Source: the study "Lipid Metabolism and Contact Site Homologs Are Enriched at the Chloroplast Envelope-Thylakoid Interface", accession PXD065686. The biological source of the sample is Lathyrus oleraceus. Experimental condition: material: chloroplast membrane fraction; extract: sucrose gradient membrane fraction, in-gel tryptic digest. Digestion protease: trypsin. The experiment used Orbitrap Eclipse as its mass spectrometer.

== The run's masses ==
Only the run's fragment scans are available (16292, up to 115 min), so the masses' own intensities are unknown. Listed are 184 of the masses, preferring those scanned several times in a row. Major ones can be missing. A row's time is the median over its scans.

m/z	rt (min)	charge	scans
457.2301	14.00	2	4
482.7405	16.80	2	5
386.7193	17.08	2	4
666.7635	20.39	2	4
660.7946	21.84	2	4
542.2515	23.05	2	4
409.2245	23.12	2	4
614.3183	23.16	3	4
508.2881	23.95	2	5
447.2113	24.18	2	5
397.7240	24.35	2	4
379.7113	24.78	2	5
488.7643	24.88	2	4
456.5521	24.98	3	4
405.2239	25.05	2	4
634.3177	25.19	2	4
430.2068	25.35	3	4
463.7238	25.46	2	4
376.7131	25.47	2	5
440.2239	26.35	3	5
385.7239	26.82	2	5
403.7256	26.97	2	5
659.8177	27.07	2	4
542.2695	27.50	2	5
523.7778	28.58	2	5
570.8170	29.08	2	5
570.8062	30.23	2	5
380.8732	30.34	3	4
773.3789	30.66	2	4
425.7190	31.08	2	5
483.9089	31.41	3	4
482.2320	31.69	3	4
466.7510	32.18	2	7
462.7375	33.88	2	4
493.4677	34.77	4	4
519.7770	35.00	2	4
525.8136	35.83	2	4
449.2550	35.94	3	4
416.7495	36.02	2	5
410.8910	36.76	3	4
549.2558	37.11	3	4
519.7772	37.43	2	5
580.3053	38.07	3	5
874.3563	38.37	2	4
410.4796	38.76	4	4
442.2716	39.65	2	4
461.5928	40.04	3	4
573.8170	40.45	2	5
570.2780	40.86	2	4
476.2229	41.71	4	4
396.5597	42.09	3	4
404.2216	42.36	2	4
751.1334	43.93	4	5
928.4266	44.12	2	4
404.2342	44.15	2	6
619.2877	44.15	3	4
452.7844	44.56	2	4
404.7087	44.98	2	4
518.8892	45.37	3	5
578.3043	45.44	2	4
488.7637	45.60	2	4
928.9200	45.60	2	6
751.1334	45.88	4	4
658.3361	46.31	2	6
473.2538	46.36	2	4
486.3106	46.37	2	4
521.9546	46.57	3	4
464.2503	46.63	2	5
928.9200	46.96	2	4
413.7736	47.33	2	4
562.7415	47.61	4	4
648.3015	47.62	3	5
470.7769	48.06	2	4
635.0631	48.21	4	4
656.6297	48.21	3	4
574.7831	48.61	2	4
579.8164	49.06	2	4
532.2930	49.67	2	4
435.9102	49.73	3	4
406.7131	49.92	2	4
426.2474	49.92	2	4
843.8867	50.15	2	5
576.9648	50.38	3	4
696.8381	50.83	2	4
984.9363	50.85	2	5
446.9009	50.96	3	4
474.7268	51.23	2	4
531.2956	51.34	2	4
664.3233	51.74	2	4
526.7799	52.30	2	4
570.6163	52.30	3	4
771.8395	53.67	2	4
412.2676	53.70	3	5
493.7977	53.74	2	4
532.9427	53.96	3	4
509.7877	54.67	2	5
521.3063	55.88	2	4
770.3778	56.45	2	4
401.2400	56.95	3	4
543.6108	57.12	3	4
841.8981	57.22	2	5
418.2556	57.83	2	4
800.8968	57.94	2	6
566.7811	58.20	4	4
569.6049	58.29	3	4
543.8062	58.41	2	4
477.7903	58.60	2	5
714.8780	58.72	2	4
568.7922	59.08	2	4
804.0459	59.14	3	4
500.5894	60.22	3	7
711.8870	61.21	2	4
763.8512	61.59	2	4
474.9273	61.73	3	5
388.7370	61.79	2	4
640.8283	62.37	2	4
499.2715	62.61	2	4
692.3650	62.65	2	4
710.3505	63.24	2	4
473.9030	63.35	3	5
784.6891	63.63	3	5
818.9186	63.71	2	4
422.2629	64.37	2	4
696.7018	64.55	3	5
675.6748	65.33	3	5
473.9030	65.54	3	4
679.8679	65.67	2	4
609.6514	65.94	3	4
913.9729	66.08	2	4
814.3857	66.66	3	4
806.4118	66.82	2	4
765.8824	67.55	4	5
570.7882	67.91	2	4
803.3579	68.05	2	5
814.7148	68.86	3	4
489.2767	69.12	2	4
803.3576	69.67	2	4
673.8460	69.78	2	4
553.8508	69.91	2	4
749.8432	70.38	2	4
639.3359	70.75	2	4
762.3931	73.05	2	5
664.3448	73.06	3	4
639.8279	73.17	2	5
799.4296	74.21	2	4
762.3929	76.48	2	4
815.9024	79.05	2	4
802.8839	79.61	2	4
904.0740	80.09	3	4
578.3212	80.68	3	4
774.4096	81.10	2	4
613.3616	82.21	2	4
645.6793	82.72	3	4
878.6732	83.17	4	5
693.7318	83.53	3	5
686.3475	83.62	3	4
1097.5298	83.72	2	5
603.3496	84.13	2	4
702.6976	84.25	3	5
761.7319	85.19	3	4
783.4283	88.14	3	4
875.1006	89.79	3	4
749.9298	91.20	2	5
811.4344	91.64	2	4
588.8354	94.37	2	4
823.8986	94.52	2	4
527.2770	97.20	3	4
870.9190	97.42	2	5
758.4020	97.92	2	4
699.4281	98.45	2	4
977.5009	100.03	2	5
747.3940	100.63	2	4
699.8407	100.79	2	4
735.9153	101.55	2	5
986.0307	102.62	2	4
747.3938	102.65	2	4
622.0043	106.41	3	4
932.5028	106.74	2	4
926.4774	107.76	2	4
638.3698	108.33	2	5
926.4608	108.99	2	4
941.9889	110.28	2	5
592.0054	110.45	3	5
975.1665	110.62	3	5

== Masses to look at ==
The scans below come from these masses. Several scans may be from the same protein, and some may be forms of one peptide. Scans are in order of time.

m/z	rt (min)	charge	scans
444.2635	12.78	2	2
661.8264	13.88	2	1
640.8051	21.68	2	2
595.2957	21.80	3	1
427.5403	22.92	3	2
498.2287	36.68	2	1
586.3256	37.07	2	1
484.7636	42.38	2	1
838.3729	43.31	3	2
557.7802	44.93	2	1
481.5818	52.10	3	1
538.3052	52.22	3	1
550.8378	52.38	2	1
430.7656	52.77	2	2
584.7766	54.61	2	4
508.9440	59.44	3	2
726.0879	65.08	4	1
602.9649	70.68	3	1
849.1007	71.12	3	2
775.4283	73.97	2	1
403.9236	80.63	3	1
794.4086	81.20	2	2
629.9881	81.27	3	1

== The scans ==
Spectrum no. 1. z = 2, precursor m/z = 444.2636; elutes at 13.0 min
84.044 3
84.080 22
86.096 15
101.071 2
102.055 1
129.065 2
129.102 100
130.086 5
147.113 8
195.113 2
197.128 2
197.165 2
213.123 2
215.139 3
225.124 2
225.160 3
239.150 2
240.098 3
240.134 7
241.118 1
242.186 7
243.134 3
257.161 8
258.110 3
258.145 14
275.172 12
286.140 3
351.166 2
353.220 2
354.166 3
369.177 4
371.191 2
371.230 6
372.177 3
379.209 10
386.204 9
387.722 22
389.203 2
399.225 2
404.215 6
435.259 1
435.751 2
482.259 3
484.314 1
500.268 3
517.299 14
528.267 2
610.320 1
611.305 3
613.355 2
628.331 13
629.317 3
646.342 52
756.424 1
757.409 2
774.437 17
Best match: LKELEQK
Assignment confidence: 99%
From: Protein TOC75, chloroplastic (TOC75, Q43715)
What each peak is: y1 at 147.113 | y2 at 275.172 | y3 at 404.215 | y4 at 517.299 | y5 at 646.342 | y6 at 774.437 | y6²⁺ at 387.722 | b2 at 242.186 | b3 at 371.230 | b4 at 484.314 | b5 at 613.355 | y1-H2O at 129.102 | y1-NH3 at 130.086 | y2-H2O at 257.161 | y2-NH3 at 258.145 | y3-H2O at 386.204 | y4-NH3 at 500.268 | y5-H2O at 628.331 | y5-NH3 at 629.317 | y6-H2O at 756.424 | y6-NH3 at 757.409 | y6-NH3²⁺ at 379.209 | b2-NH3 at 225.160 | b3-H2O at 353.220 | parent-H2O²⁺ at 435.259 | parent-NH3²⁺ at 435.751 | int EL-CO at 215.139 | int EL-H2O at 225.124 | int EQ-H2O at 240.098 | int EL at 243.134 | int EQ at 258.110 | int ELE-H2O at 354.166 | int LEQ at 371.191 | int ELE at 372.177 | immonium E-H2O at 84.044 | immonium K-NH3 at 84.080 | immonium L/I at 86.096 | immonium Q at 101.071 | immonium E at 102.055

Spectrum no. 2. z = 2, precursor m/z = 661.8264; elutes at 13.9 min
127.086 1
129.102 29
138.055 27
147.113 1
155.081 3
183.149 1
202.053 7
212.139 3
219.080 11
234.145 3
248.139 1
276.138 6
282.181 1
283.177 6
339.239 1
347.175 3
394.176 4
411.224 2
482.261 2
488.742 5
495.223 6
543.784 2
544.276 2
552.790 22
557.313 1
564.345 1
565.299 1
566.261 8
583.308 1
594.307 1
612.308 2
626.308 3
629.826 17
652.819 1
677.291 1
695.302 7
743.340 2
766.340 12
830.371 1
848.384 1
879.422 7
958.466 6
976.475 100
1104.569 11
Best match: AM(+15.99)KPLAEATC(+57.02)SK
Assignment confidence: 99%
From: AB hydrolase-1 domain-containing protein (KIW84_052192, A0A9D4WPN5)
What each peak is: y1 at 147.113 | y2 at 234.145 | y3 at 394.176 | y4 at 495.223 | y5 at 566.261 | y6 at 695.302 | y7 at 766.340 | y8 at 879.422 | y9 at 976.475 | y9²⁺ at 488.742 | y10 at 1104.569 | y10²⁺ at 552.790 | y11²⁺ at 626.308 | b2 at 219.080 | b3 at 347.175 | b5 at 557.313 | y1-H2O at 129.102 | y6-H2O at 677.291 | y9-H2O at 958.466 | y10-H2O²⁺ at 543.784 | y10-NH3²⁺ at 544.276 | y11-CH4SO²⁺ at 594.307 | b2-CH4SO at 155.081 | b3-CH4SO at 283.177 | parent-CH4SO²⁺ at 629.826 | parent-H2O²⁺ at 652.819 | int M(+15.99)K at 276.138 | int PLA at 282.181 | int KPL at 339.239 | int PLAE at 411.224 | int PLAEA at 482.261 | int PLAEAT at 583.308

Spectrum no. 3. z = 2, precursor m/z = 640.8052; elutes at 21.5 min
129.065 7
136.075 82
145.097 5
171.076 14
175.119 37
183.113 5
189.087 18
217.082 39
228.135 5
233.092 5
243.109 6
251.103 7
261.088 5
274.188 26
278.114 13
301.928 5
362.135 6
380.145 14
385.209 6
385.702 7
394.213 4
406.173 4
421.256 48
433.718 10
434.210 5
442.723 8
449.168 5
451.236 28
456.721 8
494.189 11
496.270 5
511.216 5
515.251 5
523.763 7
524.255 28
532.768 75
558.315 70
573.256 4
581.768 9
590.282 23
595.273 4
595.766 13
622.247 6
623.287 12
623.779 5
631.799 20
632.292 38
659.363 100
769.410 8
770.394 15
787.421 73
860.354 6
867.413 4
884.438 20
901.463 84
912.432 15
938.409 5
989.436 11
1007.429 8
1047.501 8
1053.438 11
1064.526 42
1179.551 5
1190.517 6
Best match: TDYNQTHFVR
Assignment confidence: 99%
From: magnesium-protoporphyrin IX monomethyl ester (oxidative) cyclase (KIW84_032779, A0A9D4XUV2)
What each peak is: y1 at 175.119 | y2 at 274.188 | y3 at 421.256 | y4 at 558.315 | y5 at 659.363 | y6 at 787.421 | y6²⁺ at 394.213 | y7 at 901.463 | y7²⁺ at 451.236 | y8 at 1064.526 | y8²⁺ at 532.768 | y9 at 1179.551 | y9²⁺ at 590.282 | b2 at 217.082 | b3 at 380.145 | b4 at 494.189 | b5 at 622.247 | b7 at 860.354 | b8 at 1007.429 | y6-H2O at 769.410 | y6-NH3 at 770.394 | y6-H2O²⁺ at 385.209 | y6-NH3²⁺ at 385.702 | y7-NH3 at 884.438 | y7-NH3²⁺ at 442.723 | y8-NH3 at 1047.501 | y8-H2O²⁺ at 523.763 | y8-NH3²⁺ at 524.255 | y9-NH3²⁺ at 581.768 | b3-H2O at 362.135 | a2 at 189.087 | parent-H2O²⁺ at 631.799 | parent-NH3²⁺ at 632.292 | int NQ at 243.109 | int YN at 278.114 | int YNQ at 406.173 | immonium Y at 136.075

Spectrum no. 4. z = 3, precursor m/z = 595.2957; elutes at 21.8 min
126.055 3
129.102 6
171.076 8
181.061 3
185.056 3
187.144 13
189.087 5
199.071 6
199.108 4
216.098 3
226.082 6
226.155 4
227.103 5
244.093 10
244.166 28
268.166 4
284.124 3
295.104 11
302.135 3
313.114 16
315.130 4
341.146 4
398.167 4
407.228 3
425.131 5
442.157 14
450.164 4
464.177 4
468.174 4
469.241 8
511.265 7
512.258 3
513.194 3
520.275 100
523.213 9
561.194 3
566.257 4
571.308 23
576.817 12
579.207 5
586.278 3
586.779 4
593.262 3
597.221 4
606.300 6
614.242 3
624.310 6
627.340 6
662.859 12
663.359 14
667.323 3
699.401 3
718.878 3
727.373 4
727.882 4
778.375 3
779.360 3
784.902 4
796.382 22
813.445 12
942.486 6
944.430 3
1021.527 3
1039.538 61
Best match: ESNEATIPENKPTEPK
Assignment confidence: 99%
From: DNA-binding protein PD2 (O04697)
What each peak is: y2 at 244.166 | y5 at 571.308 | y6 at 699.401 | y7 at 813.445 | y7²⁺ at 407.228 | y8 at 942.486 | y9 at 1039.538 | y9²⁺ at 520.275 | y10²⁺ at 576.817 | y11²⁺ at 627.340 | y12²⁺ at 662.859 | y13²⁺ at 727.373 | y1-H2O at 129.102 | y2-H2O at 226.155 | y9-H2O at 1021.527 | y9-H2O²⁺ at 511.265 | b2-H2O at 199.071 | b3-H2O at 313.114 | b4-H2O at 442.157 | b5-H2O at 513.194 | b6-H2O at 614.242 | a2 at 189.087 | int PT at 199.108 | int NE-CO at 216.098 | int NE-H2O at 226.082 | int PE at 227.103 | int NE at 244.093 | int EAT-H2O at 284.124 | int EAT at 302.135 | int NEA at 315.130 | int PEN at 341.146 | int PENK at 469.241 | y12²⁺ M+1 at 663.359

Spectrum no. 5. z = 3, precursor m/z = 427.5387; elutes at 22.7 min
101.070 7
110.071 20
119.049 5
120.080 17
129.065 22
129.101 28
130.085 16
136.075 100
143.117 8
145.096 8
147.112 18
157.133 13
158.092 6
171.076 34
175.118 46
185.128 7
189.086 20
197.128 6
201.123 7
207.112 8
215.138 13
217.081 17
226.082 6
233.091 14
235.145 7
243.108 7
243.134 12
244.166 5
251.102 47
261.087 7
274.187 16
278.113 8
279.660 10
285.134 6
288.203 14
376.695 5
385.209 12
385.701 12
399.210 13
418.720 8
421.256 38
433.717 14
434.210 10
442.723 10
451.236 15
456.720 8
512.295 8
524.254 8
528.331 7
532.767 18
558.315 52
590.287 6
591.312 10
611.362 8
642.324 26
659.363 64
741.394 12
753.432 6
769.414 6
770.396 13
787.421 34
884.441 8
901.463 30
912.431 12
Same neutral mass as scan 3, at another charge. Recurring here: that scan's y2, y3, y4, y5, y6, y7, y7²⁺ and y8²⁺.
Best match: TDYNQTHFVR
Assignment confidence: 99%
From: magnesium-protoporphyrin IX monomethyl ester (oxidative) cyclase (KIW84_032779, A0A9D4XUV2)
What each peak is: y1 at 175.118 | y2 at 274.187 | y3 at 421.256 | y4 at 558.315 | y4²⁺ at 279.660 | y5 at 659.363 | y6 at 787.421 | y7 at 901.463 | y7²⁺ at 451.236 | y8²⁺ at 532.767 | b2 at 217.081 | y1-NH3 at 158.092 | y6-H2O at 769.414 | y6-NH3 at 770.396 | y6-H2O²⁺ at 385.209 | y6-NH3²⁺ at 385.701 | y7-NH3 at 884.441 | y7-NH3²⁺ at 442.723 | y8-NH3²⁺ at 524.254 | a2 at 189.086 | int NQ at 243.108 | int YN at 278.113 | int HF at 285.134 | immonium Q at 101.070 | immonium H at 110.071 | immonium F at 120.080 | immonium Y at 136.075

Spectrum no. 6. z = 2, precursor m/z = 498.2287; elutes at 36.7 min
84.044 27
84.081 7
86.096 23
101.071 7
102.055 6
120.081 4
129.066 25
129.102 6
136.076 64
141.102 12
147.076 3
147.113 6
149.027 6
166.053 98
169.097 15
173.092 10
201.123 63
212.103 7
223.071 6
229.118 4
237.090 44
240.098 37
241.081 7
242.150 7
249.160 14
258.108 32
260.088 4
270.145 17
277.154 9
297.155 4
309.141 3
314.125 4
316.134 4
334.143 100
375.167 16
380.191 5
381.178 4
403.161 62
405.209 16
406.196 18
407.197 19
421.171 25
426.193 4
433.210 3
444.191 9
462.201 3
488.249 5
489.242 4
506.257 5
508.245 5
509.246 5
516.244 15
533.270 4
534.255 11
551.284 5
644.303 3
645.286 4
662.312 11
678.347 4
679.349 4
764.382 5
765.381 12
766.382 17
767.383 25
Best match: EQYLQPAM(+15.99)
Assignment confidence: 99%
From: AB hydrolase-1 domain-containing protein (KIW84_052192, A0A9D4WPN5)
What each peak is: y1 at 166.053 | y2 at 237.090 | y3 at 334.143 | y4 at 462.201 | b2 at 258.108 | b3 at 421.171 | b4 at 534.255 | b5 at 662.312 | y2-CH4SO at 173.092 | y3-CH4SO at 270.145 | y3-H2O at 316.134 | y4-H2O at 444.191 | b2-H2O at 240.098 | b2-NH3 at 241.081 | b3-H2O at 403.161 | b4-H2O at 516.244 | b5-H2O at 644.303 | b5-NH3 at 645.286 | a1 at 102.055 | a4 at 506.257 | int PA-CO at 141.102 | int PA at 169.097 | int LQ at 242.150 | int YL-CO at 249.160 | int YL at 277.154 | int QPA at 297.155 | int QYLQ at 533.270 | immonium E-H2O at 84.044 | immonium L/I at 86.096 | immonium Q at 101.071 | immonium Y at 136.076

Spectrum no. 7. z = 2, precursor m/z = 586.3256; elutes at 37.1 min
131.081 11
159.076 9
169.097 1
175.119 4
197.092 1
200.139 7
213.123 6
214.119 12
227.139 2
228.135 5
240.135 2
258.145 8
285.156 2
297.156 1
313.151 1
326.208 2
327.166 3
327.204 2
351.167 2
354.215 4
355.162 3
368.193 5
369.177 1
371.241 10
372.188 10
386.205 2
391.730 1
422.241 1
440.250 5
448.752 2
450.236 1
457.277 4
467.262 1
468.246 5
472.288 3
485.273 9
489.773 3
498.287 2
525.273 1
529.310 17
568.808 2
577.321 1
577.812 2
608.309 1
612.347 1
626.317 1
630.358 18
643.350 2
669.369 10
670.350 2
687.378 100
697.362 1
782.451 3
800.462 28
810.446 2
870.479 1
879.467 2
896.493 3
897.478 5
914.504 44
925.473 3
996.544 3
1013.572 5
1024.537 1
Best match: SAVNLGTGTPVR
Assignment confidence: 99%
From: NmrA-like domain-containing protein (KIW84_050015, A0A9D4WIR4)
What each peak is: y1 at 175.119 | y3 at 371.241 | y4 at 472.288 | y5 at 529.310 | y6 at 630.358 | y7 at 687.378 | y8 at 800.462 | y9 at 914.504 | y10 at 1013.572 | b2 at 159.076 | b3 at 258.145 | b4 at 372.188 | b5 at 485.273 | y3-NH3 at 354.215 | y6-H2O at 612.347 | y7-H2O at 669.369 | y7-NH3 at 670.350 | y8-H2O at 782.451 | y8-H2O²⁺ at 391.730 | y9-H2O at 896.493 | y9-NH3 at 897.478 | y9-H2O²⁺ at 448.752 | y10-NH3 at 996.544 | y10-H2O²⁺ at 498.287 | b3-H2O at 240.135 | b4-NH3 at 355.162 | b5-H2O at 467.262 | b5-NH3 at 468.246 | b6-NH3 at 525.273 | b7-NH3 at 626.317 | a2 at 131.081 | a5 at 457.277 | parent-H2O²⁺ at 577.321 | parent-NH3²⁺ at 577.812 | int NL-CO at 200.139 | int VN at 214.119 | int NL at 228.135 | int AVN at 285.156 | int VNL at 327.204 | int NLGT at 386.205

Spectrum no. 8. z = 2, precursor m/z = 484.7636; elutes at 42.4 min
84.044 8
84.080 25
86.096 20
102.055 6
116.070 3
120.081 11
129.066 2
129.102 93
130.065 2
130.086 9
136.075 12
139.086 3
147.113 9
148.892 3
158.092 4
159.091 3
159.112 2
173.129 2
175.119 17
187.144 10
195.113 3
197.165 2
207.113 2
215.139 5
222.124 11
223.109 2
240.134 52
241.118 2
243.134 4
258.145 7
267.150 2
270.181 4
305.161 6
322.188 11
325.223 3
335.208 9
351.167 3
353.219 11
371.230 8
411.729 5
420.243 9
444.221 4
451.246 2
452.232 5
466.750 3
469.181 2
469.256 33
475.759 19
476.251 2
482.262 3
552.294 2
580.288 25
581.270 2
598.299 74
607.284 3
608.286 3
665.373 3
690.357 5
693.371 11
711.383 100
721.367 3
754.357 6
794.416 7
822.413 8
Best match: EKIEFFR
Assignment confidence: 99%
From: Protein TOC75, chloroplastic (TOC75, Q43715)
What each peak is: y1 at 175.119 | y2 at 322.188 | y3 at 469.256 | y4 at 598.299 | y5 at 711.383 | y6²⁺ at 420.243 | b2 at 258.145 | b3 at 371.230 | b6 at 794.416 | y1-NH3 at 158.092 | y2-NH3 at 305.161 | y3-H2O at 451.246 | y3-NH3 at 452.232 | y4-H2O at 580.288 | y4-NH3 at 581.270 | y5-H2O at 693.371 | y6-NH3²⁺ at 411.729 | b2-H2O at 240.134 | b2-NH3 at 241.118 | b3-H2O at 353.219 | b4-H2O at 482.262 | a1 at 102.055 | parent-H2O²⁺ at 475.759 | parent-NH3²⁺ at 476.251 | int IE-CO at 215.139 | int IE at 243.134 | immonium E-H2O at 84.044 | immonium K-NH3 at 84.080 | immonium L/I at 86.096 | immonium F at 120.081

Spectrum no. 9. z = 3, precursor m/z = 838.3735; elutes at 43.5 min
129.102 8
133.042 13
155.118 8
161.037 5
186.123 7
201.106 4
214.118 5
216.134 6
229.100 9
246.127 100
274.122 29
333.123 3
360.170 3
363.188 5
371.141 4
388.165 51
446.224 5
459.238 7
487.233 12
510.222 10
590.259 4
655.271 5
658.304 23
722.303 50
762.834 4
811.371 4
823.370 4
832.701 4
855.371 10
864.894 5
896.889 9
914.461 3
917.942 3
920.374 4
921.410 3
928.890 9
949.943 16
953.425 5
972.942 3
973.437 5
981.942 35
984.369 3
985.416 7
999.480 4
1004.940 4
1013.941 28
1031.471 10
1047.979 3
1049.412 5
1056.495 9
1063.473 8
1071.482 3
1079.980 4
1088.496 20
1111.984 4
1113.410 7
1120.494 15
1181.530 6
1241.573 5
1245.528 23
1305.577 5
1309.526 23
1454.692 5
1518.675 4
Best match: C(+57.02)INVGLM(+15.99)GQSKPVEM(+31.99)DPDMSEK
Assignment confidence: 50%
Not ruled out: C(+57.02)INVGLM(+15.99)GQSKPVEMDPDM(+31.99)SEK 40%
These differ only in where the modification sits.
From: Protein TOC75, chloroplastic (TOC75, Q43715)
What each peak is, assuming the first: y3 at 363.188 | y8 at 984.369 | y9 at 1113.410 | y11 at 1309.526 | y11²⁺ at 655.271 | y13²⁺ at 762.834 | y15²⁺ at 855.371 | y16²⁺ at 928.890 | y18²⁺ at 1013.941 | y19²⁺ at 1063.473 | y20²⁺ at 1120.494 | b2 at 274.122 | b3 at 388.165 | b4 at 487.233 | y1-H2O at 129.102 | y16-CH4SO²⁺ at 896.889 | y16-NH3²⁺ at 920.374 | y18-CH4SO²⁺ at 981.942 | y18-H2O²⁺ at 1004.940 | y19-CH4SO²⁺ at 1031.471 | y20-CH4SO²⁺ at 1088.496 | y20-NH3²⁺ at 1111.984 | b3-NH3 at 371.141 | a1 at 133.042 | a2 at 246.127 | a3 at 360.170 | a4 at 459.238 | parent-NH3³⁺ at 832.701 | int NV-CO at 186.123 | int NV at 214.118 | int SK at 216.134 | int M(+15.99)GQ at 333.123

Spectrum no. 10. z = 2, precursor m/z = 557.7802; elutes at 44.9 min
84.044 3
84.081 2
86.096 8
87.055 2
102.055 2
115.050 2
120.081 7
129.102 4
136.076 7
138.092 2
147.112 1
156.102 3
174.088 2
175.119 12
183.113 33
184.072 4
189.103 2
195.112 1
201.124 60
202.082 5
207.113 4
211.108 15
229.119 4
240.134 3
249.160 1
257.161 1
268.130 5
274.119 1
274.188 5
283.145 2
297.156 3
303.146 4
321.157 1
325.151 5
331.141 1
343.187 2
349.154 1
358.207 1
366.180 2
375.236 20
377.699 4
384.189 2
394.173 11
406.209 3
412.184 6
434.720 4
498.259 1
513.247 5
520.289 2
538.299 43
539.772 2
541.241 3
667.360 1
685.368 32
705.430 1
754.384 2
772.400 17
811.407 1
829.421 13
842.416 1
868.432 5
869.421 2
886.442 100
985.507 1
Best match: EVGGSFYTVR
Assignment confidence: 99%
From: DNA-binding protein PD2 (O04697)
What each peak is: y1 at 175.119 | y2 at 274.188 | y3 at 375.236 | y4 at 538.299 | y5 at 685.368 | y5²⁺ at 343.187 | y6 at 772.400 | y7 at 829.421 | y8 at 886.442 | y9 at 985.507 | b2 at 229.119 | y2-NH3 at 257.161 | y3-NH3 at 358.207 | y4-H2O at 520.289 | y5-H2O at 667.360 | y6-H2O at 754.384 | y6-H2O²⁺ at 377.699 | y7-H2O at 811.407 | y7-H2O²⁺ at 406.209 | y8-H2O at 868.432 | y8-NH3 at 869.421 | y8-H2O²⁺ at 434.720 | b2-H2O at 211.108 | b3-H2O at 268.130 | b4-H2O at 325.151 | b5-H2O at 412.184 | a1 at 102.055 | a2 at 201.124 | int GG-CO at 87.055 | int GG at 115.050 | int GGS-H2O at 184.072 | int GGS at 202.082 | int GGSF at 349.154 | immonium E-H2O at 84.044 | immonium F at 120.081 | immonium Y at 136.076

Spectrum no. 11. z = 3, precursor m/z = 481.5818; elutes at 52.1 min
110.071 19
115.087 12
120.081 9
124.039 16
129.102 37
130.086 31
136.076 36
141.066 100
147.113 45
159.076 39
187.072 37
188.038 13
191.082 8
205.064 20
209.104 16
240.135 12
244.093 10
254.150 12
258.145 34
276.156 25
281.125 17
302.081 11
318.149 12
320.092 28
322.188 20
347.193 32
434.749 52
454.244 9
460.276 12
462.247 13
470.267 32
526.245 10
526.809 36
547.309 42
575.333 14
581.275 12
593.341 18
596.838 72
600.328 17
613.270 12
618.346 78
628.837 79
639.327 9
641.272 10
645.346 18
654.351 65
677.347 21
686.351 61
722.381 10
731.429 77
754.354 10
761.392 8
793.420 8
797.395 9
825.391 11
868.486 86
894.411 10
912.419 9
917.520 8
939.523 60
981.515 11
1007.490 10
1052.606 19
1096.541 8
Best match: ADGM(+15.99)IAHLASLAEK
Assignment confidence: 99%
From: Magnesium-protoporphyrin IX methyltransferase C-terminal domain-containing protein (KIW84_071032, A0A9D4VH96)
What each peak is: y1 at 147.113 | y2 at 276.156 | y3 at 347.193 | y4 at 460.276 | y5 at 547.309 | y6 at 618.346 | y7 at 731.429 | y8 at 868.486 | y8²⁺ at 434.749 | y9 at 939.523 | y9²⁺ at 470.267 | y10 at 1052.606 | y10²⁺ at 526.809 | y11²⁺ at 600.328 | y12²⁺ at 628.837 | y13²⁺ at 686.351 | b2 at 187.072 | b3 at 244.093 | b8 at 825.391 | b11 at 1096.541 | y1-H2O at 129.102 | y1-NH3 at 130.086 | y2-H2O at 258.145 | y12-CH4SO²⁺ at 596.838 | y13-CH4SO²⁺ at 654.351 | y13-H2O²⁺ at 677.347 | b8-CH4SO at 761.392 | a2 at 159.076 | a8 at 797.395 | int GM(+15.99) at 205.064 | int AH at 209.104 | int GM(+15.99)I at 318.149 | int DGM(+15.99) at 320.092 | int IAH at 322.188 | immonium H at 110.071

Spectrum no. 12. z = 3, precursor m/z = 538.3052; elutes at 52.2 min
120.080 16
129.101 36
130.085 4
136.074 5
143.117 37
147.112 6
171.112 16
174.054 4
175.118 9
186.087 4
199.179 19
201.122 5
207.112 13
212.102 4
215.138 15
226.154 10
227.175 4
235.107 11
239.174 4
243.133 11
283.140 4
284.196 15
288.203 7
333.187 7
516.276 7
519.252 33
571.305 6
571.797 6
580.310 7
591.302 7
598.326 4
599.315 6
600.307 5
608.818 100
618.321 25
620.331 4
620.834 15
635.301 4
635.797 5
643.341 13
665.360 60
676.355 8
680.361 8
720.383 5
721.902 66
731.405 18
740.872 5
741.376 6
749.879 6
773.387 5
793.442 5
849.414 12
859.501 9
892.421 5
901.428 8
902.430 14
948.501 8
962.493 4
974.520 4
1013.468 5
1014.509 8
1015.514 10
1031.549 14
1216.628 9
Best match: AVLIGQGDKLVGEASR
Assignment confidence: 99%
From: NAD(P)-binding domain-containing protein (KIW84_022209, A0A9D4YBX7)
What each peak is: y1 at 175.118 | y3 at 333.187 | y5 at 519.252 | y6 at 618.321 | y7 at 731.405 | y8 at 859.501 | y9 at 974.520 | y10 at 1031.549 | y10²⁺ at 516.276 | y11²⁺ at 580.310 | y12 at 1216.628 | y12²⁺ at 608.818 | y13²⁺ at 665.360 | y14²⁺ at 721.902 | b2 at 171.112 | b3 at 284.196 | y6-H2O at 600.307 | y11-H2O²⁺ at 571.305 | y11-NH3²⁺ at 571.797 | a2 at 143.117 | int GQ at 186.087 | int LI-CO at 199.179 | int LI at 227.175

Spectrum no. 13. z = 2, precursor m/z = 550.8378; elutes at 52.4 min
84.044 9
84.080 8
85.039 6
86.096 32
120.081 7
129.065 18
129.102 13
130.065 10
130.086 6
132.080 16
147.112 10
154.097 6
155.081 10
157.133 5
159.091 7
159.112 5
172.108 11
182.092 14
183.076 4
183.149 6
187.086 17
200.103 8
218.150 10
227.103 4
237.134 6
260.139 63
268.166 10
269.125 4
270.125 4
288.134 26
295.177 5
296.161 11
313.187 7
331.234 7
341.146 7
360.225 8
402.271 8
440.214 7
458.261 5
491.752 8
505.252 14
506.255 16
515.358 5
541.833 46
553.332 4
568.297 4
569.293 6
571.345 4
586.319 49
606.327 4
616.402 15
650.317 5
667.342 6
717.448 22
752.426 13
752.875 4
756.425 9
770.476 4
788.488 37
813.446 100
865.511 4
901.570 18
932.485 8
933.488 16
Best match: QAIATTIALAK
Assignment confidence: 99%
From: Universal stress protein (KIW84_043098, A0A9D4XHF0)
What each peak is: y1 at 147.112 | y2 at 218.150 | y3 at 331.234 | y4 at 402.271 | y5 at 515.358 | y6 at 616.402 | y7 at 717.448 | y8 at 788.488 | y9 at 901.570 | b2 at 200.103 | b3 at 313.187 | b6 at 586.319 | y1-H2O at 129.102 | y1-NH3 at 130.086 | y8-H2O at 770.476 | b2-H2O at 182.092 | b2-NH3 at 183.076 | b3-H2O at 295.177 | b3-NH3 at 296.161 | b6-NH3 at 569.293 | b8-H2O at 752.426 | b9-H2O at 865.511 | a2 at 172.108 | parent-H2O²⁺ at 541.833 | immonium Q-NH3 at 84.044 | immonium K-NH3 at 84.080 | immonium L/I at 86.096

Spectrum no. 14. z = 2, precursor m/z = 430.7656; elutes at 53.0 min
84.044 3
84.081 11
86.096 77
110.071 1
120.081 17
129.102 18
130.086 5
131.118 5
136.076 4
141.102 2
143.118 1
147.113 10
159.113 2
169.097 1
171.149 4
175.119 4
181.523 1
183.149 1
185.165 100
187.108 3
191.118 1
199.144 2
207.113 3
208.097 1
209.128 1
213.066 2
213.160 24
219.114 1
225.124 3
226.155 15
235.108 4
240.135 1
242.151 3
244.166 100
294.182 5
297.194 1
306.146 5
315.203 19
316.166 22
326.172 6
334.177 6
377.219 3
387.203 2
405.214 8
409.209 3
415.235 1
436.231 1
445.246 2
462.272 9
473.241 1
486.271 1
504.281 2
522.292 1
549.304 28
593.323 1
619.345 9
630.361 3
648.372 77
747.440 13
Best match: LVVSFAPK
Assignment confidence: 99%
From: Magnesium-protoporphyrin IX methyltransferase C-terminal domain-containing protein (KIW84_071032, A0A9D4VH96)
What each peak is: y1 at 147.113 | y2 at 244.166 | y3 at 315.203 | y4 at 462.272 | y5 at 549.304 | y6 at 648.372 | y7 at 747.440 | b2 at 213.160 | y1-H2O at 129.102 | y1-NH3 at 130.086 | y2-H2O at 226.155 | y3-H2O at 297.194 | y4-NH3 at 445.246 | y6-H2O at 630.361 | a2 at 185.165 | int AP-CO at 141.102 | int VS-CO at 159.113 | int AP at 169.097 | int VV-CO at 171.149 | int VS at 187.108 | int FA-CO at 191.118 | int VV at 199.144 | int SF-CO at 207.113 | int FA at 219.114 | int SF at 235.108 | int SFA at 306.146 | int FAP at 316.166 | int VSF at 334.177 | int VSFA at 405.214 | immonium K-NH3 at 84.081 | immonium L/I at 86.096 | immonium F at 120.081

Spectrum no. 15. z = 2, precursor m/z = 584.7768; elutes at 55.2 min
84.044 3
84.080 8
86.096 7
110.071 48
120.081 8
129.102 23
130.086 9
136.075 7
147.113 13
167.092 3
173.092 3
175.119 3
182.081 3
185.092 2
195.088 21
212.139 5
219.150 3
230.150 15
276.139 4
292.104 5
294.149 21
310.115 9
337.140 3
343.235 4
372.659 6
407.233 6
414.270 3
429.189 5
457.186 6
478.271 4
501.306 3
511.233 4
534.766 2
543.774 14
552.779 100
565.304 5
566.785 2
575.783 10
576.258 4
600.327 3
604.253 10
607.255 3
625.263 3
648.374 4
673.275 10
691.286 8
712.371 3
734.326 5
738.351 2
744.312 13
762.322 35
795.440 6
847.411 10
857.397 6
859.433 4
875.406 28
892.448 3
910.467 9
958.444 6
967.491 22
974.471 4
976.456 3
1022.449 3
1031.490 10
Best match: HGDFFSALM(+15.99)K
Assignment confidence: 99%
From: magnesium-protoporphyrin IX monomethyl ester (oxidative) cyclase (KIW84_032779, A0A9D4XUV2)
What each peak is: y1 at 147.113 | y2 at 294.149 | y3 at 407.233 | y4 at 478.271 | y5 at 565.304 | y6 at 712.371 | y7 at 859.433 | y8 at 974.471 | y9 at 1031.490 | b2 at 195.088 | b3 at 310.115 | b4 at 457.186 | b5 at 604.253 | b6 at 691.286 | b7 at 762.322 | b8 at 875.406 | b9 at 1022.449 | y1-H2O at 129.102 | y1-NH3 at 130.086 | y2-CH4SO at 230.150 | y2-H2O at 276.139 | y3-CH4SO at 343.235 | y4-CH4SO at 414.270 | y5-CH4SO at 501.306 | y6-CH4SO at 648.374 | y7-CH4SO at 795.440 | y8-CH4SO at 910.467 | y9-CH4SO at 967.491 | b3-H2O at 292.104 | b6-H2O at 673.275 | b6-H2O²⁺ at 337.140 | b7-H2O at 744.312 | b7-H2O²⁺ at 372.659 | b8-H2O at 857.397 | b9-CH4SO at 958.444 | a2 at 167.092 | a4 at 429.189 | a5 at 576.258 | a7 at 734.326 | a8 at 847.411 | parent-CH4SO²⁺ at 552.779 | immonium K-NH3 at 84.080 | immonium L/I at 86.096 | immonium H at 110.071 | immonium F at 120.081

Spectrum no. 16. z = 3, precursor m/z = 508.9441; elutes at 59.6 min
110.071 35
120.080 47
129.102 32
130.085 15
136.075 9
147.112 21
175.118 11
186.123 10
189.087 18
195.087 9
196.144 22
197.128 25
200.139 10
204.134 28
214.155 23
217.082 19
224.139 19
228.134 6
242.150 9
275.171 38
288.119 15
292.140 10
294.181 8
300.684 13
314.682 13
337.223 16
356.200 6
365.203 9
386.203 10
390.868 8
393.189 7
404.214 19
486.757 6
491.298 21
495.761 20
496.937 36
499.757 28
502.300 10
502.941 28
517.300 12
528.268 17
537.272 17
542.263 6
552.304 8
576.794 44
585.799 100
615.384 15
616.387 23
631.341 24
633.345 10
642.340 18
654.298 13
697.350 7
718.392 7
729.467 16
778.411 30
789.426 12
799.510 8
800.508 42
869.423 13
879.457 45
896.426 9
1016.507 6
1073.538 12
Best match: QLLPGHTFNIEAGK
Assignment confidence: 99%
From: Protein TOC75, chloroplastic (TOC75, Q43715)
What each peak is: y1 at 147.112 | y2 at 204.134 | y3 at 275.171 | y4 at 404.214 | y5 at 517.300 | y6 at 631.341 | y7 at 778.411 | y8 at 879.457 | y9 at 1016.507 | y10 at 1073.538 | y10²⁺ at 537.272 | y11²⁺ at 585.799 | y11³⁺ at 390.868 | y12²⁺ at 642.340 | b2 at 242.150 | y1-H2O at 129.102 | y1-NH3 at 130.085 | y2-H2O at 186.123 | y4-H2O at 386.203 | y9-H2O²⁺ at 499.757 | y10-H2O²⁺ at 528.268 | y11-H2O²⁺ at 576.794 | b2-H2O at 224.139 | b3-H2O at 337.223 | b5-H2O at 491.298 | b6-H2O²⁺ at 314.682 | b7-H2O²⁺ at 365.203 | b9-H2O²⁺ at 495.761 | b10-H2O²⁺ at 552.304 | a2 at 214.155 | parent-H2O³⁺ at 502.941 | int GH at 195.087 | int NI-CO at 200.139 | int NI at 228.134 | int PGH at 292.140 | int PGHT at 393.189 | int PGHTFN at 654.298 | immonium H at 110.071 | immonium F at 120.080

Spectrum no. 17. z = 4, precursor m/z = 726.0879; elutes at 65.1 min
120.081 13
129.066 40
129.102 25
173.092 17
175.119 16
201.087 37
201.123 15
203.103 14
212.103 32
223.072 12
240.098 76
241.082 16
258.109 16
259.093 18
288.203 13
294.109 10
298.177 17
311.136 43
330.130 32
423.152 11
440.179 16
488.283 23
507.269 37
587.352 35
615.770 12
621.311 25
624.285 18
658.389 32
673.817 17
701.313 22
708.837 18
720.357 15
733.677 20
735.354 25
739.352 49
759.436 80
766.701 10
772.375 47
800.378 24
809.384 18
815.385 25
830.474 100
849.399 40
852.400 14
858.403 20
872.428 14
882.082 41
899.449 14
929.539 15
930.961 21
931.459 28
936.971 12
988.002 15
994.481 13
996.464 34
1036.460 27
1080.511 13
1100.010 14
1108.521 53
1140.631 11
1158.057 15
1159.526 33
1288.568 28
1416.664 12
Best match: EQAEEVGGDDKEVVKEYFNNNGFQR
Assignment confidence: 99%
From: Magnesium-protoporphyrin IX methyltransferase C-terminal domain-containing protein (KIW84_071032, A0A9D4VH96)
What each peak is: y1 at 175.119 | y4 at 507.269 | y5 at 621.311 | y6 at 735.354 | y7 at 849.399 | y8 at 996.464 | y9 at 1159.526 | y10 at 1288.568 | y11 at 1416.664 | y11²⁺ at 708.837 | y14²⁺ at 872.428 | y19²⁺ at 1108.521 | y19³⁺ at 739.352 | y20²⁺ at 1158.057 | y20³⁺ at 772.375 | y21³⁺ at 815.385 | y22³⁺ at 858.403 | y23³⁺ at 882.082 | b2 at 258.109 | y19-NH3²⁺ at 1100.010 | b2-H2O at 240.098 | b2-NH3 at 241.082 | b3-H2O at 311.136 | b4-H2O at 440.179 | int AE-CO at 173.092 | int AE at 201.087 | int EE at 259.093 | int AEE at 330.130 | immonium F at 120.081
Likely interfering peptide: TTITM(+15.99)DKNDPNVATAVAELR (3+), giving b2 at 203.103 | y2 at 288.203 | y4 at 488.283 | y5 at 587.352 | y6 at 658.389 | y7 at 759.436 | y8 at 830.474 | y9 at 929.539 | b9 at 1036.460 | y11 at 1140.631

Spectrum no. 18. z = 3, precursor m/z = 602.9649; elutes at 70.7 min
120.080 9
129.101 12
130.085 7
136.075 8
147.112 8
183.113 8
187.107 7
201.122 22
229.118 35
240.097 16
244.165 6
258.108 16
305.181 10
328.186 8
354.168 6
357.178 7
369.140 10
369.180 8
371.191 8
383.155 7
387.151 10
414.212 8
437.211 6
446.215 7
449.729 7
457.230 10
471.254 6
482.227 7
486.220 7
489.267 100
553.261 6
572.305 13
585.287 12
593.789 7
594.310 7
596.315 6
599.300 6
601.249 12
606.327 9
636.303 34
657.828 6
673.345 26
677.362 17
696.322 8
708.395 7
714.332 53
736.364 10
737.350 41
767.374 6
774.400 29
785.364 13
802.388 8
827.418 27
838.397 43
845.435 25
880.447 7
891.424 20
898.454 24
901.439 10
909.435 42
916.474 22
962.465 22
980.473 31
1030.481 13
Best match: LDVEQELAATTM(+15.99)PSSAK
Assignment confidence: 99%
From: DNA-binding protein PD2 (O04697)
What each peak is: y1 at 147.112 | y3 at 305.181 | y5 at 489.267 | y6 at 636.303 | y7 at 737.350 | y7²⁺ at 369.180 | y8 at 838.397 | y9 at 909.435 | y10 at 980.473 | b2 at 229.118 | b3 at 328.186 | b4 at 457.230 | b5 at 585.287 | b6 at 714.332 | b7 at 827.418 | b8 at 898.454 | y1-H2O at 129.101 | y1-NH3 at 130.085 | y5-H2O at 471.254 | y6-CH4SO at 572.305 | y8-CH4SO at 774.400 | y9-CH4SO at 845.435 | y9-H2O at 891.424 | y9-H2O²⁺ at 446.215 | y10-CH4SO at 916.474 | y10-H2O at 962.465 | y10-NH3²⁺ at 482.227 | b6-H2O at 696.322 | b8-H2O at 880.447 | a2 at 201.122 | int EQ-H2O at 240.097 | int EQ at 258.108 | int VEQ at 357.178 | int EQE-H2O at 369.140 | int QEL at 371.191 | int EQE at 387.151 | int VEQE at 486.220

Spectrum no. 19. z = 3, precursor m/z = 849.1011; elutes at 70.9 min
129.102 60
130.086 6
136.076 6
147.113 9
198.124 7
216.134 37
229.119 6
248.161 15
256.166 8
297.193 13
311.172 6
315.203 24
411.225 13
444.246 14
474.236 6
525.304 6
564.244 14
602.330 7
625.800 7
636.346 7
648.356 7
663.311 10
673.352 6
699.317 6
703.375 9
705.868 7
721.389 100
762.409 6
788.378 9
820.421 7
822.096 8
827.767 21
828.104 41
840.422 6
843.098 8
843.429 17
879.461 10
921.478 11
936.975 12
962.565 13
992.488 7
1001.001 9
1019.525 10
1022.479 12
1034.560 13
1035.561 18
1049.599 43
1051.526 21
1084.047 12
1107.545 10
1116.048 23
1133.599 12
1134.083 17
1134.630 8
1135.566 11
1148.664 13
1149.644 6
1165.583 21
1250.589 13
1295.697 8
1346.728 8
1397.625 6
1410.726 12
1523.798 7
Best match: SKVETQDSFLDM(+15.99)VSLKPGGVYTK
Assignment confidence: 99%
From: Protein TOC75, chloroplastic (TOC75, Q43715)
What each peak is: y1 at 147.113 | y2 at 248.161 | y3 at 411.225 | y7 at 721.389 | y9 at 962.565 | y10 at 1049.599 | y10²⁺ at 525.304 | y11 at 1148.664 | y12 at 1295.697 | y12²⁺ at 648.356 | y13 at 1410.726 | y13²⁺ at 705.868 | y14²⁺ at 762.409 | y16²⁺ at 879.461 | y17²⁺ at 936.975 | y18²⁺ at 1001.001 | y19²⁺ at 1051.526 | y20²⁺ at 1116.048 | y21²⁺ at 1165.583 | b2 at 216.134 | b3 at 315.203 | b4 at 444.246 | b6 at 673.352 | b7 at 788.378 | b9 at 1022.479 | b10 at 1135.566 | b11 at 1250.589 | b11²⁺ at 625.800 | b12 at 1397.625 | b12²⁺ at 699.317 | y1-H2O at 129.102 | y1-NH3 at 130.086 | y7-H2O at 703.375 | y13-CH4SO at 1346.728 | y18-NH3²⁺ at 992.488 | y19-CH4SO²⁺ at 1019.525 | y20-CH4SO²⁺ at 1084.047 | y20-NH3²⁺ at 1107.545 | b2-H2O at 198.124 | b3-H2O at 297.193 | parent-CH4SO³⁺ at 827.767 | parent-H2O³⁺ at 843.098 | parent-NH3³⁺ at 843.429 | int VE at 229.119 | int PGGV at 311.172 | int PGGVY at 474.236 | immonium Y at 136.076 | parent-CH4SO³⁺ M+1 at 828.104

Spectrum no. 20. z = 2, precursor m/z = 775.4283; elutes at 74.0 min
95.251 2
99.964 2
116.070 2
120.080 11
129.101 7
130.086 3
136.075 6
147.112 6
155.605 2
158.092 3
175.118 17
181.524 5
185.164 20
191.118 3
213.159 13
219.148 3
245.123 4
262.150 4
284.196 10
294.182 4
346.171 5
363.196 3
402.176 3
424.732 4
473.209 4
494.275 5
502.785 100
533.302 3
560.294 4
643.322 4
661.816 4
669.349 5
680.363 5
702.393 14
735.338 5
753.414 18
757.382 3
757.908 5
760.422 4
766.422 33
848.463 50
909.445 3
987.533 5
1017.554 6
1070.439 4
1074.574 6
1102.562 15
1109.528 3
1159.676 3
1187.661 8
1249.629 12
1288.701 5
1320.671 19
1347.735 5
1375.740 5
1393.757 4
Best match: VLAFDRPAFGLTSR
Assignment confidence: 99%
From: AB hydrolase-1 domain-containing protein (KIW84_052192, A0A9D4WPN5)
What each peak is: y1 at 175.118 | y2 at 262.150 | y3 at 363.196 | y5 at 533.302 | y6 at 680.363 | y8 at 848.463 | y8²⁺ at 424.732 | y9²⁺ at 502.785 | y10²⁺ at 560.294 | y12²⁺ at 669.349 | b2 at 213.159 | b3 at 284.196 | b6 at 702.393 | b9 at 1017.554 | b10 at 1074.574 | b11 at 1187.661 | b12 at 1288.701 | b13 at 1375.740 | y1-NH3 at 158.092 | y2-NH3 at 245.123 | y3-NH3 at 346.171 | y9-NH3 at 987.533 | y9-NH3²⁺ at 494.275 | y10-NH3 at 1102.562 | y11-NH3 at 1249.629 | y12-NH3 at 1320.671 | a2 at 185.164 | a13 at 1347.735 | parent-H2O²⁺ at 766.422 | immonium F at 120.080

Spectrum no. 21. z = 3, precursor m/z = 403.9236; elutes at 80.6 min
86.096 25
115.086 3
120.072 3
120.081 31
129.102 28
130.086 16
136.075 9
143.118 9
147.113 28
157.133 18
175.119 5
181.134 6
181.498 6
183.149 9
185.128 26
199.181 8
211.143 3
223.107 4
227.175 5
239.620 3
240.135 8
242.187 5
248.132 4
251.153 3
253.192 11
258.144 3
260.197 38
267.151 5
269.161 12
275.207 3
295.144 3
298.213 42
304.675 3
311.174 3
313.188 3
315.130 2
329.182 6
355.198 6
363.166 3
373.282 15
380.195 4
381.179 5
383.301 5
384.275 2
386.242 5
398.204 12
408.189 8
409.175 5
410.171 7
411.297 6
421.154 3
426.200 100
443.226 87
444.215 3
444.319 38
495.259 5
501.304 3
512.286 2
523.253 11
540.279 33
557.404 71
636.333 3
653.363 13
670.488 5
Best match: KEANPLLALLK
Assignment confidence: 99%
From: DNA-binding protein PD2 (O04697)
What each peak is: y1 at 147.113 | y2 at 260.197 | y3 at 373.282 | y4 at 444.319 | y5 at 557.404 | y6 at 670.488 | y7²⁺ at 384.275 | b2 at 258.144 | b3 at 329.182 | b4 at 443.226 | b5 at 540.279 | b6 at 653.363 | y1-H2O at 129.102 | y1-NH3 at 130.086 | y2-H2O at 242.187 | b2-H2O at 240.135 | b3-H2O at 311.174 | b4-NH3 at 426.200 | b5-NH3 at 523.253 | b6-NH3 at 636.333 | a5 at 512.286 | int LA-CO at 157.133 | int PL-CO at 183.149 | int LA at 185.128 | int LL-CO at 199.181 | int PL at 211.143 | int LL at 227.175 | int LLA at 298.213 | int EAN at 315.130 | int LLAL at 411.297 | immonium L/I at 86.096

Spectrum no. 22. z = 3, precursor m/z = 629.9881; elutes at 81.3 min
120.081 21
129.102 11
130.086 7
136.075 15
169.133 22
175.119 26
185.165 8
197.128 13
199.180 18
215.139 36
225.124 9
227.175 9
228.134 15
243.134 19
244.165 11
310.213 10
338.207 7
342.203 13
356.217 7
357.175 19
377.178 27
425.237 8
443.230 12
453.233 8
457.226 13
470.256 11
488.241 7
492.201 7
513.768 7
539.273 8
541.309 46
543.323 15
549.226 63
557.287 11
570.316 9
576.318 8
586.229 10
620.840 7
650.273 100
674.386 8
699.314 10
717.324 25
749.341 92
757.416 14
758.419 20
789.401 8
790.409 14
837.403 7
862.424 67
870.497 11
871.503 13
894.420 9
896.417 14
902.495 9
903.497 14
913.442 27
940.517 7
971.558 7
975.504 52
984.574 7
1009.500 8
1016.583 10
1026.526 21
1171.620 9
Best match: LNEISC(+57.02)PVLIVTGDSDR
Assignment confidence: 99%
From: AB hydrolase-1 domain-containing protein (KIW84_052192, A0A9D4WPN5)
What each peak is: y1 at 175.119 | y3 at 377.178 | y4 at 492.201 | y5 at 549.226 | y6 at 650.273 | y7 at 749.341 | y8 at 862.424 | y9 at 975.504 | y11 at 1171.620 | b2 at 228.134 | b3 at 357.175 | b4 at 470.256 | b5 at 557.287 | b6 at 717.324 | b8 at 913.442 | b9 at 1026.526 | b4-NH3 at 453.233 | b6-H2O at 699.314 | b8-NH3 at 896.417 | b9-NH3 at 1009.500 | int PV-CO at 169.133 | int PV at 197.128 | int LI-CO at 199.180 | int EI-CO at 215.139 | int EI-H2O at 225.124 | int LI at 227.175 | int EI at 243.134 | int PVL at 310.213

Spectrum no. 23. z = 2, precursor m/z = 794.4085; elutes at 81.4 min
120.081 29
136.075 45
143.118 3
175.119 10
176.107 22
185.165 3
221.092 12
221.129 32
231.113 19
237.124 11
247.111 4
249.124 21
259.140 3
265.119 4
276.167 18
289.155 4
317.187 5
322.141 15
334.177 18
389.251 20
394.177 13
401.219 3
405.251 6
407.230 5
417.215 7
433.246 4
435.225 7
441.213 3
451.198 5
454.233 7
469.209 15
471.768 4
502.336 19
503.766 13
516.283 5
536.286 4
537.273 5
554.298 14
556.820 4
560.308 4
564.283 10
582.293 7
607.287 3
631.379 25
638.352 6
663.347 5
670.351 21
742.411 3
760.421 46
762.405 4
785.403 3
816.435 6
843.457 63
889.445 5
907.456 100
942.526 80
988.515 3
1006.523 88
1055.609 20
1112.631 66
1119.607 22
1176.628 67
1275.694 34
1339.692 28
Best match: FTYGLVM(+15.99)EEIITR
Assignment confidence: 99%
From: Protein TOC75, chloroplastic (TOC75, Q43715)
What each peak is: y1 at 175.119 | y2 at 276.167 | y3 at 389.251 | y4 at 502.336 | y5 at 631.379 | y6 at 760.421 | y7 at 907.456 | y7²⁺ at 454.233 | y8 at 1006.523 | y8²⁺ at 503.766 | y9 at 1119.607 | y9²⁺ at 560.308 | y10 at 1176.628 | y11 at 1339.692 | y11²⁺ at 670.351 | b2 at 249.124 | b4 at 469.209 | b5 at 582.293 | y2-NH3 at 259.140 | y6-H2O at 742.411 | y7-CH4SO at 843.457 | y7-H2O at 889.445 | y8-CH4SO at 942.526 | y8-H2O at 988.515 | y8-CH4SO²⁺ at 471.768 | y9-CH4SO at 1055.609 | y10-CH4SO at 1112.631 | y11-CH4SO at 1275.694 | y11-CH4SO²⁺ at 638.352 | b2-H2O at 231.113 | b3-H2O at 394.177 | b4-H2O at 451.198 | b5-H2O at 564.283 | b6-H2O at 663.347 | a2 at 221.129 | a4 at 441.213 | a5 at 554.298 | parent-CH4SO²⁺ at 762.405 | parent-H2O²⁺ at 785.403 | int YG at 221.092 | int TY-CO at 237.124 | int VM(+15.99) at 247.111 | int TY at 265.119 | int TYG at 322.141 | int YGL at 334.177 | int GLVM(+15.99) at 417.215 | int YGLV at 433.246 | int TYGL at 435.225 | immonium F at 120.081 | immonium Y at 136.075

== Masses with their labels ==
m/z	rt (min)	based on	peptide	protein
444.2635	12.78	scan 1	LKELEQK	TOC75
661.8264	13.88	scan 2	AM(+15.99)KPLAEATC(+57.02)SK	AB hydrolase-1 domain-containing protein (A0A9D4WPN5)
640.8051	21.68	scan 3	TDYNQTHFVR	magnesium-protoporphyrin IX monomethyl ester (oxidative) cyclase (A0A9D4XUV2)
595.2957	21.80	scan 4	ESNEATIPENKPTEPK	DNA-binding protein PD2 (O04697)
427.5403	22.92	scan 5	TDYNQTHFVR	magnesium-protoporphyrin IX monomethyl ester (oxidative) cyclase (A0A9D4XUV2)
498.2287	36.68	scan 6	EQYLQPAM(+15.99)	AB hydrolase-1 domain-containing protein (A0A9D4WPN5)
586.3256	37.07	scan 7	SAVNLGTGTPVR	NmrA-like domain-containing protein (A0A9D4WIR4)
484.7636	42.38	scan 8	EKIEFFR	TOC75
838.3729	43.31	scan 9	C(+57.02)INVGLM(+15.99)GQSKPVEM(+31.99)DPDMSEK (site uncertain)	TOC75
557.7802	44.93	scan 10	EVGGSFYTVR	DNA-binding protein PD2 (O04697)
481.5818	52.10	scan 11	ADGM(+15.99)IAHLASLAEK	Magnesium-protoporphyrin IX methyltransferase C-terminal domain-containing protein (A0A9D4VH96)
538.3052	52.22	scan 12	AVLIGQGDKLVGEASR	NAD(P)-binding domain-containing protein (A0A9D4YBX7)
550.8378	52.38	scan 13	QAIATTIALAK	Universal stress protein (A0A9D4XHF0)
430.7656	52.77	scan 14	LVVSFAPK	Magnesium-protoporphyrin IX methyltransferase C-terminal domain-containing protein (A0A9D4VH96)
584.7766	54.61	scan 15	HGDFFSALM(+15.99)K	magnesium-protoporphyrin IX monomethyl ester (oxidative) cyclase (A0A9D4XUV2)
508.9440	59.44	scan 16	QLLPGHTFNIEAGK	TOC75
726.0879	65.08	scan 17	EQAEEVGGDDKEVVKEYFNNNGFQR	Magnesium-protoporphyrin IX methyltransferase C-terminal domain-containing protein (A0A9D4VH96)
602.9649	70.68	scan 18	LDVEQELAATTM(+15.99)PSSAK	DNA-binding protein PD2 (O04697)
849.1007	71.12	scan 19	SKVETQDSFLDM(+15.99)VSLKPGGVYTK	TOC75
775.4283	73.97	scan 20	VLAFDRPAFGLTSR	AB hydrolase-1 domain-containing protein (A0A9D4WPN5)
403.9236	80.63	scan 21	KEANPLLALLK	DNA-binding protein PD2 (O04697)
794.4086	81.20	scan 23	FTYGLVM(+15.99)EEIITR	TOC75
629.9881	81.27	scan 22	LNEISC(+57.02)PVLIVTGDSDR	AB hydrolase-1 domain-containing protein (A0A9D4WPN5)

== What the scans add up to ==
- Scans 1, 8, 9, 16, 19 and 23: 6 peptides of Protein TOC75, chloroplastic (TOC75, Q43715). These scans cover residues 175-197, 247-275, 388-401, 436-442 and 570-582 of its 809 residues.
- Scans 2, 6, 20 and 22: 4 peptides of AB hydrolase-1 domain-containing protein (KIW84_052192, A0A9D4WPN5). These scans cover residues 141-166, 385-401 and 455-462 of its 462 residues.
- Scans 3, 5 and 15: 2 peptides of magnesium-protoporphyrin IX monomethyl ester (oxidative) cyclase (KIW84_032779, A0A9D4XUV2). These scans cover residues 99-108 and 254-263 of its 404 residues.
- Scans 4, 10, 18 and 21: 4 peptides of DNA-binding protein PD2 (O04697). These scans cover residues 63-72, 381-413 and 591-601 of its 632 residues.
- Scans 11, 14 and 17: 3 peptides of Magnesium-protoporphyrin IX methyltransferase C-terminal domain-containing protein (KIW84_071032, A0A9D4VH96). These scans cover residues 87-111, 234-247 and 249-256 of its 319 residues.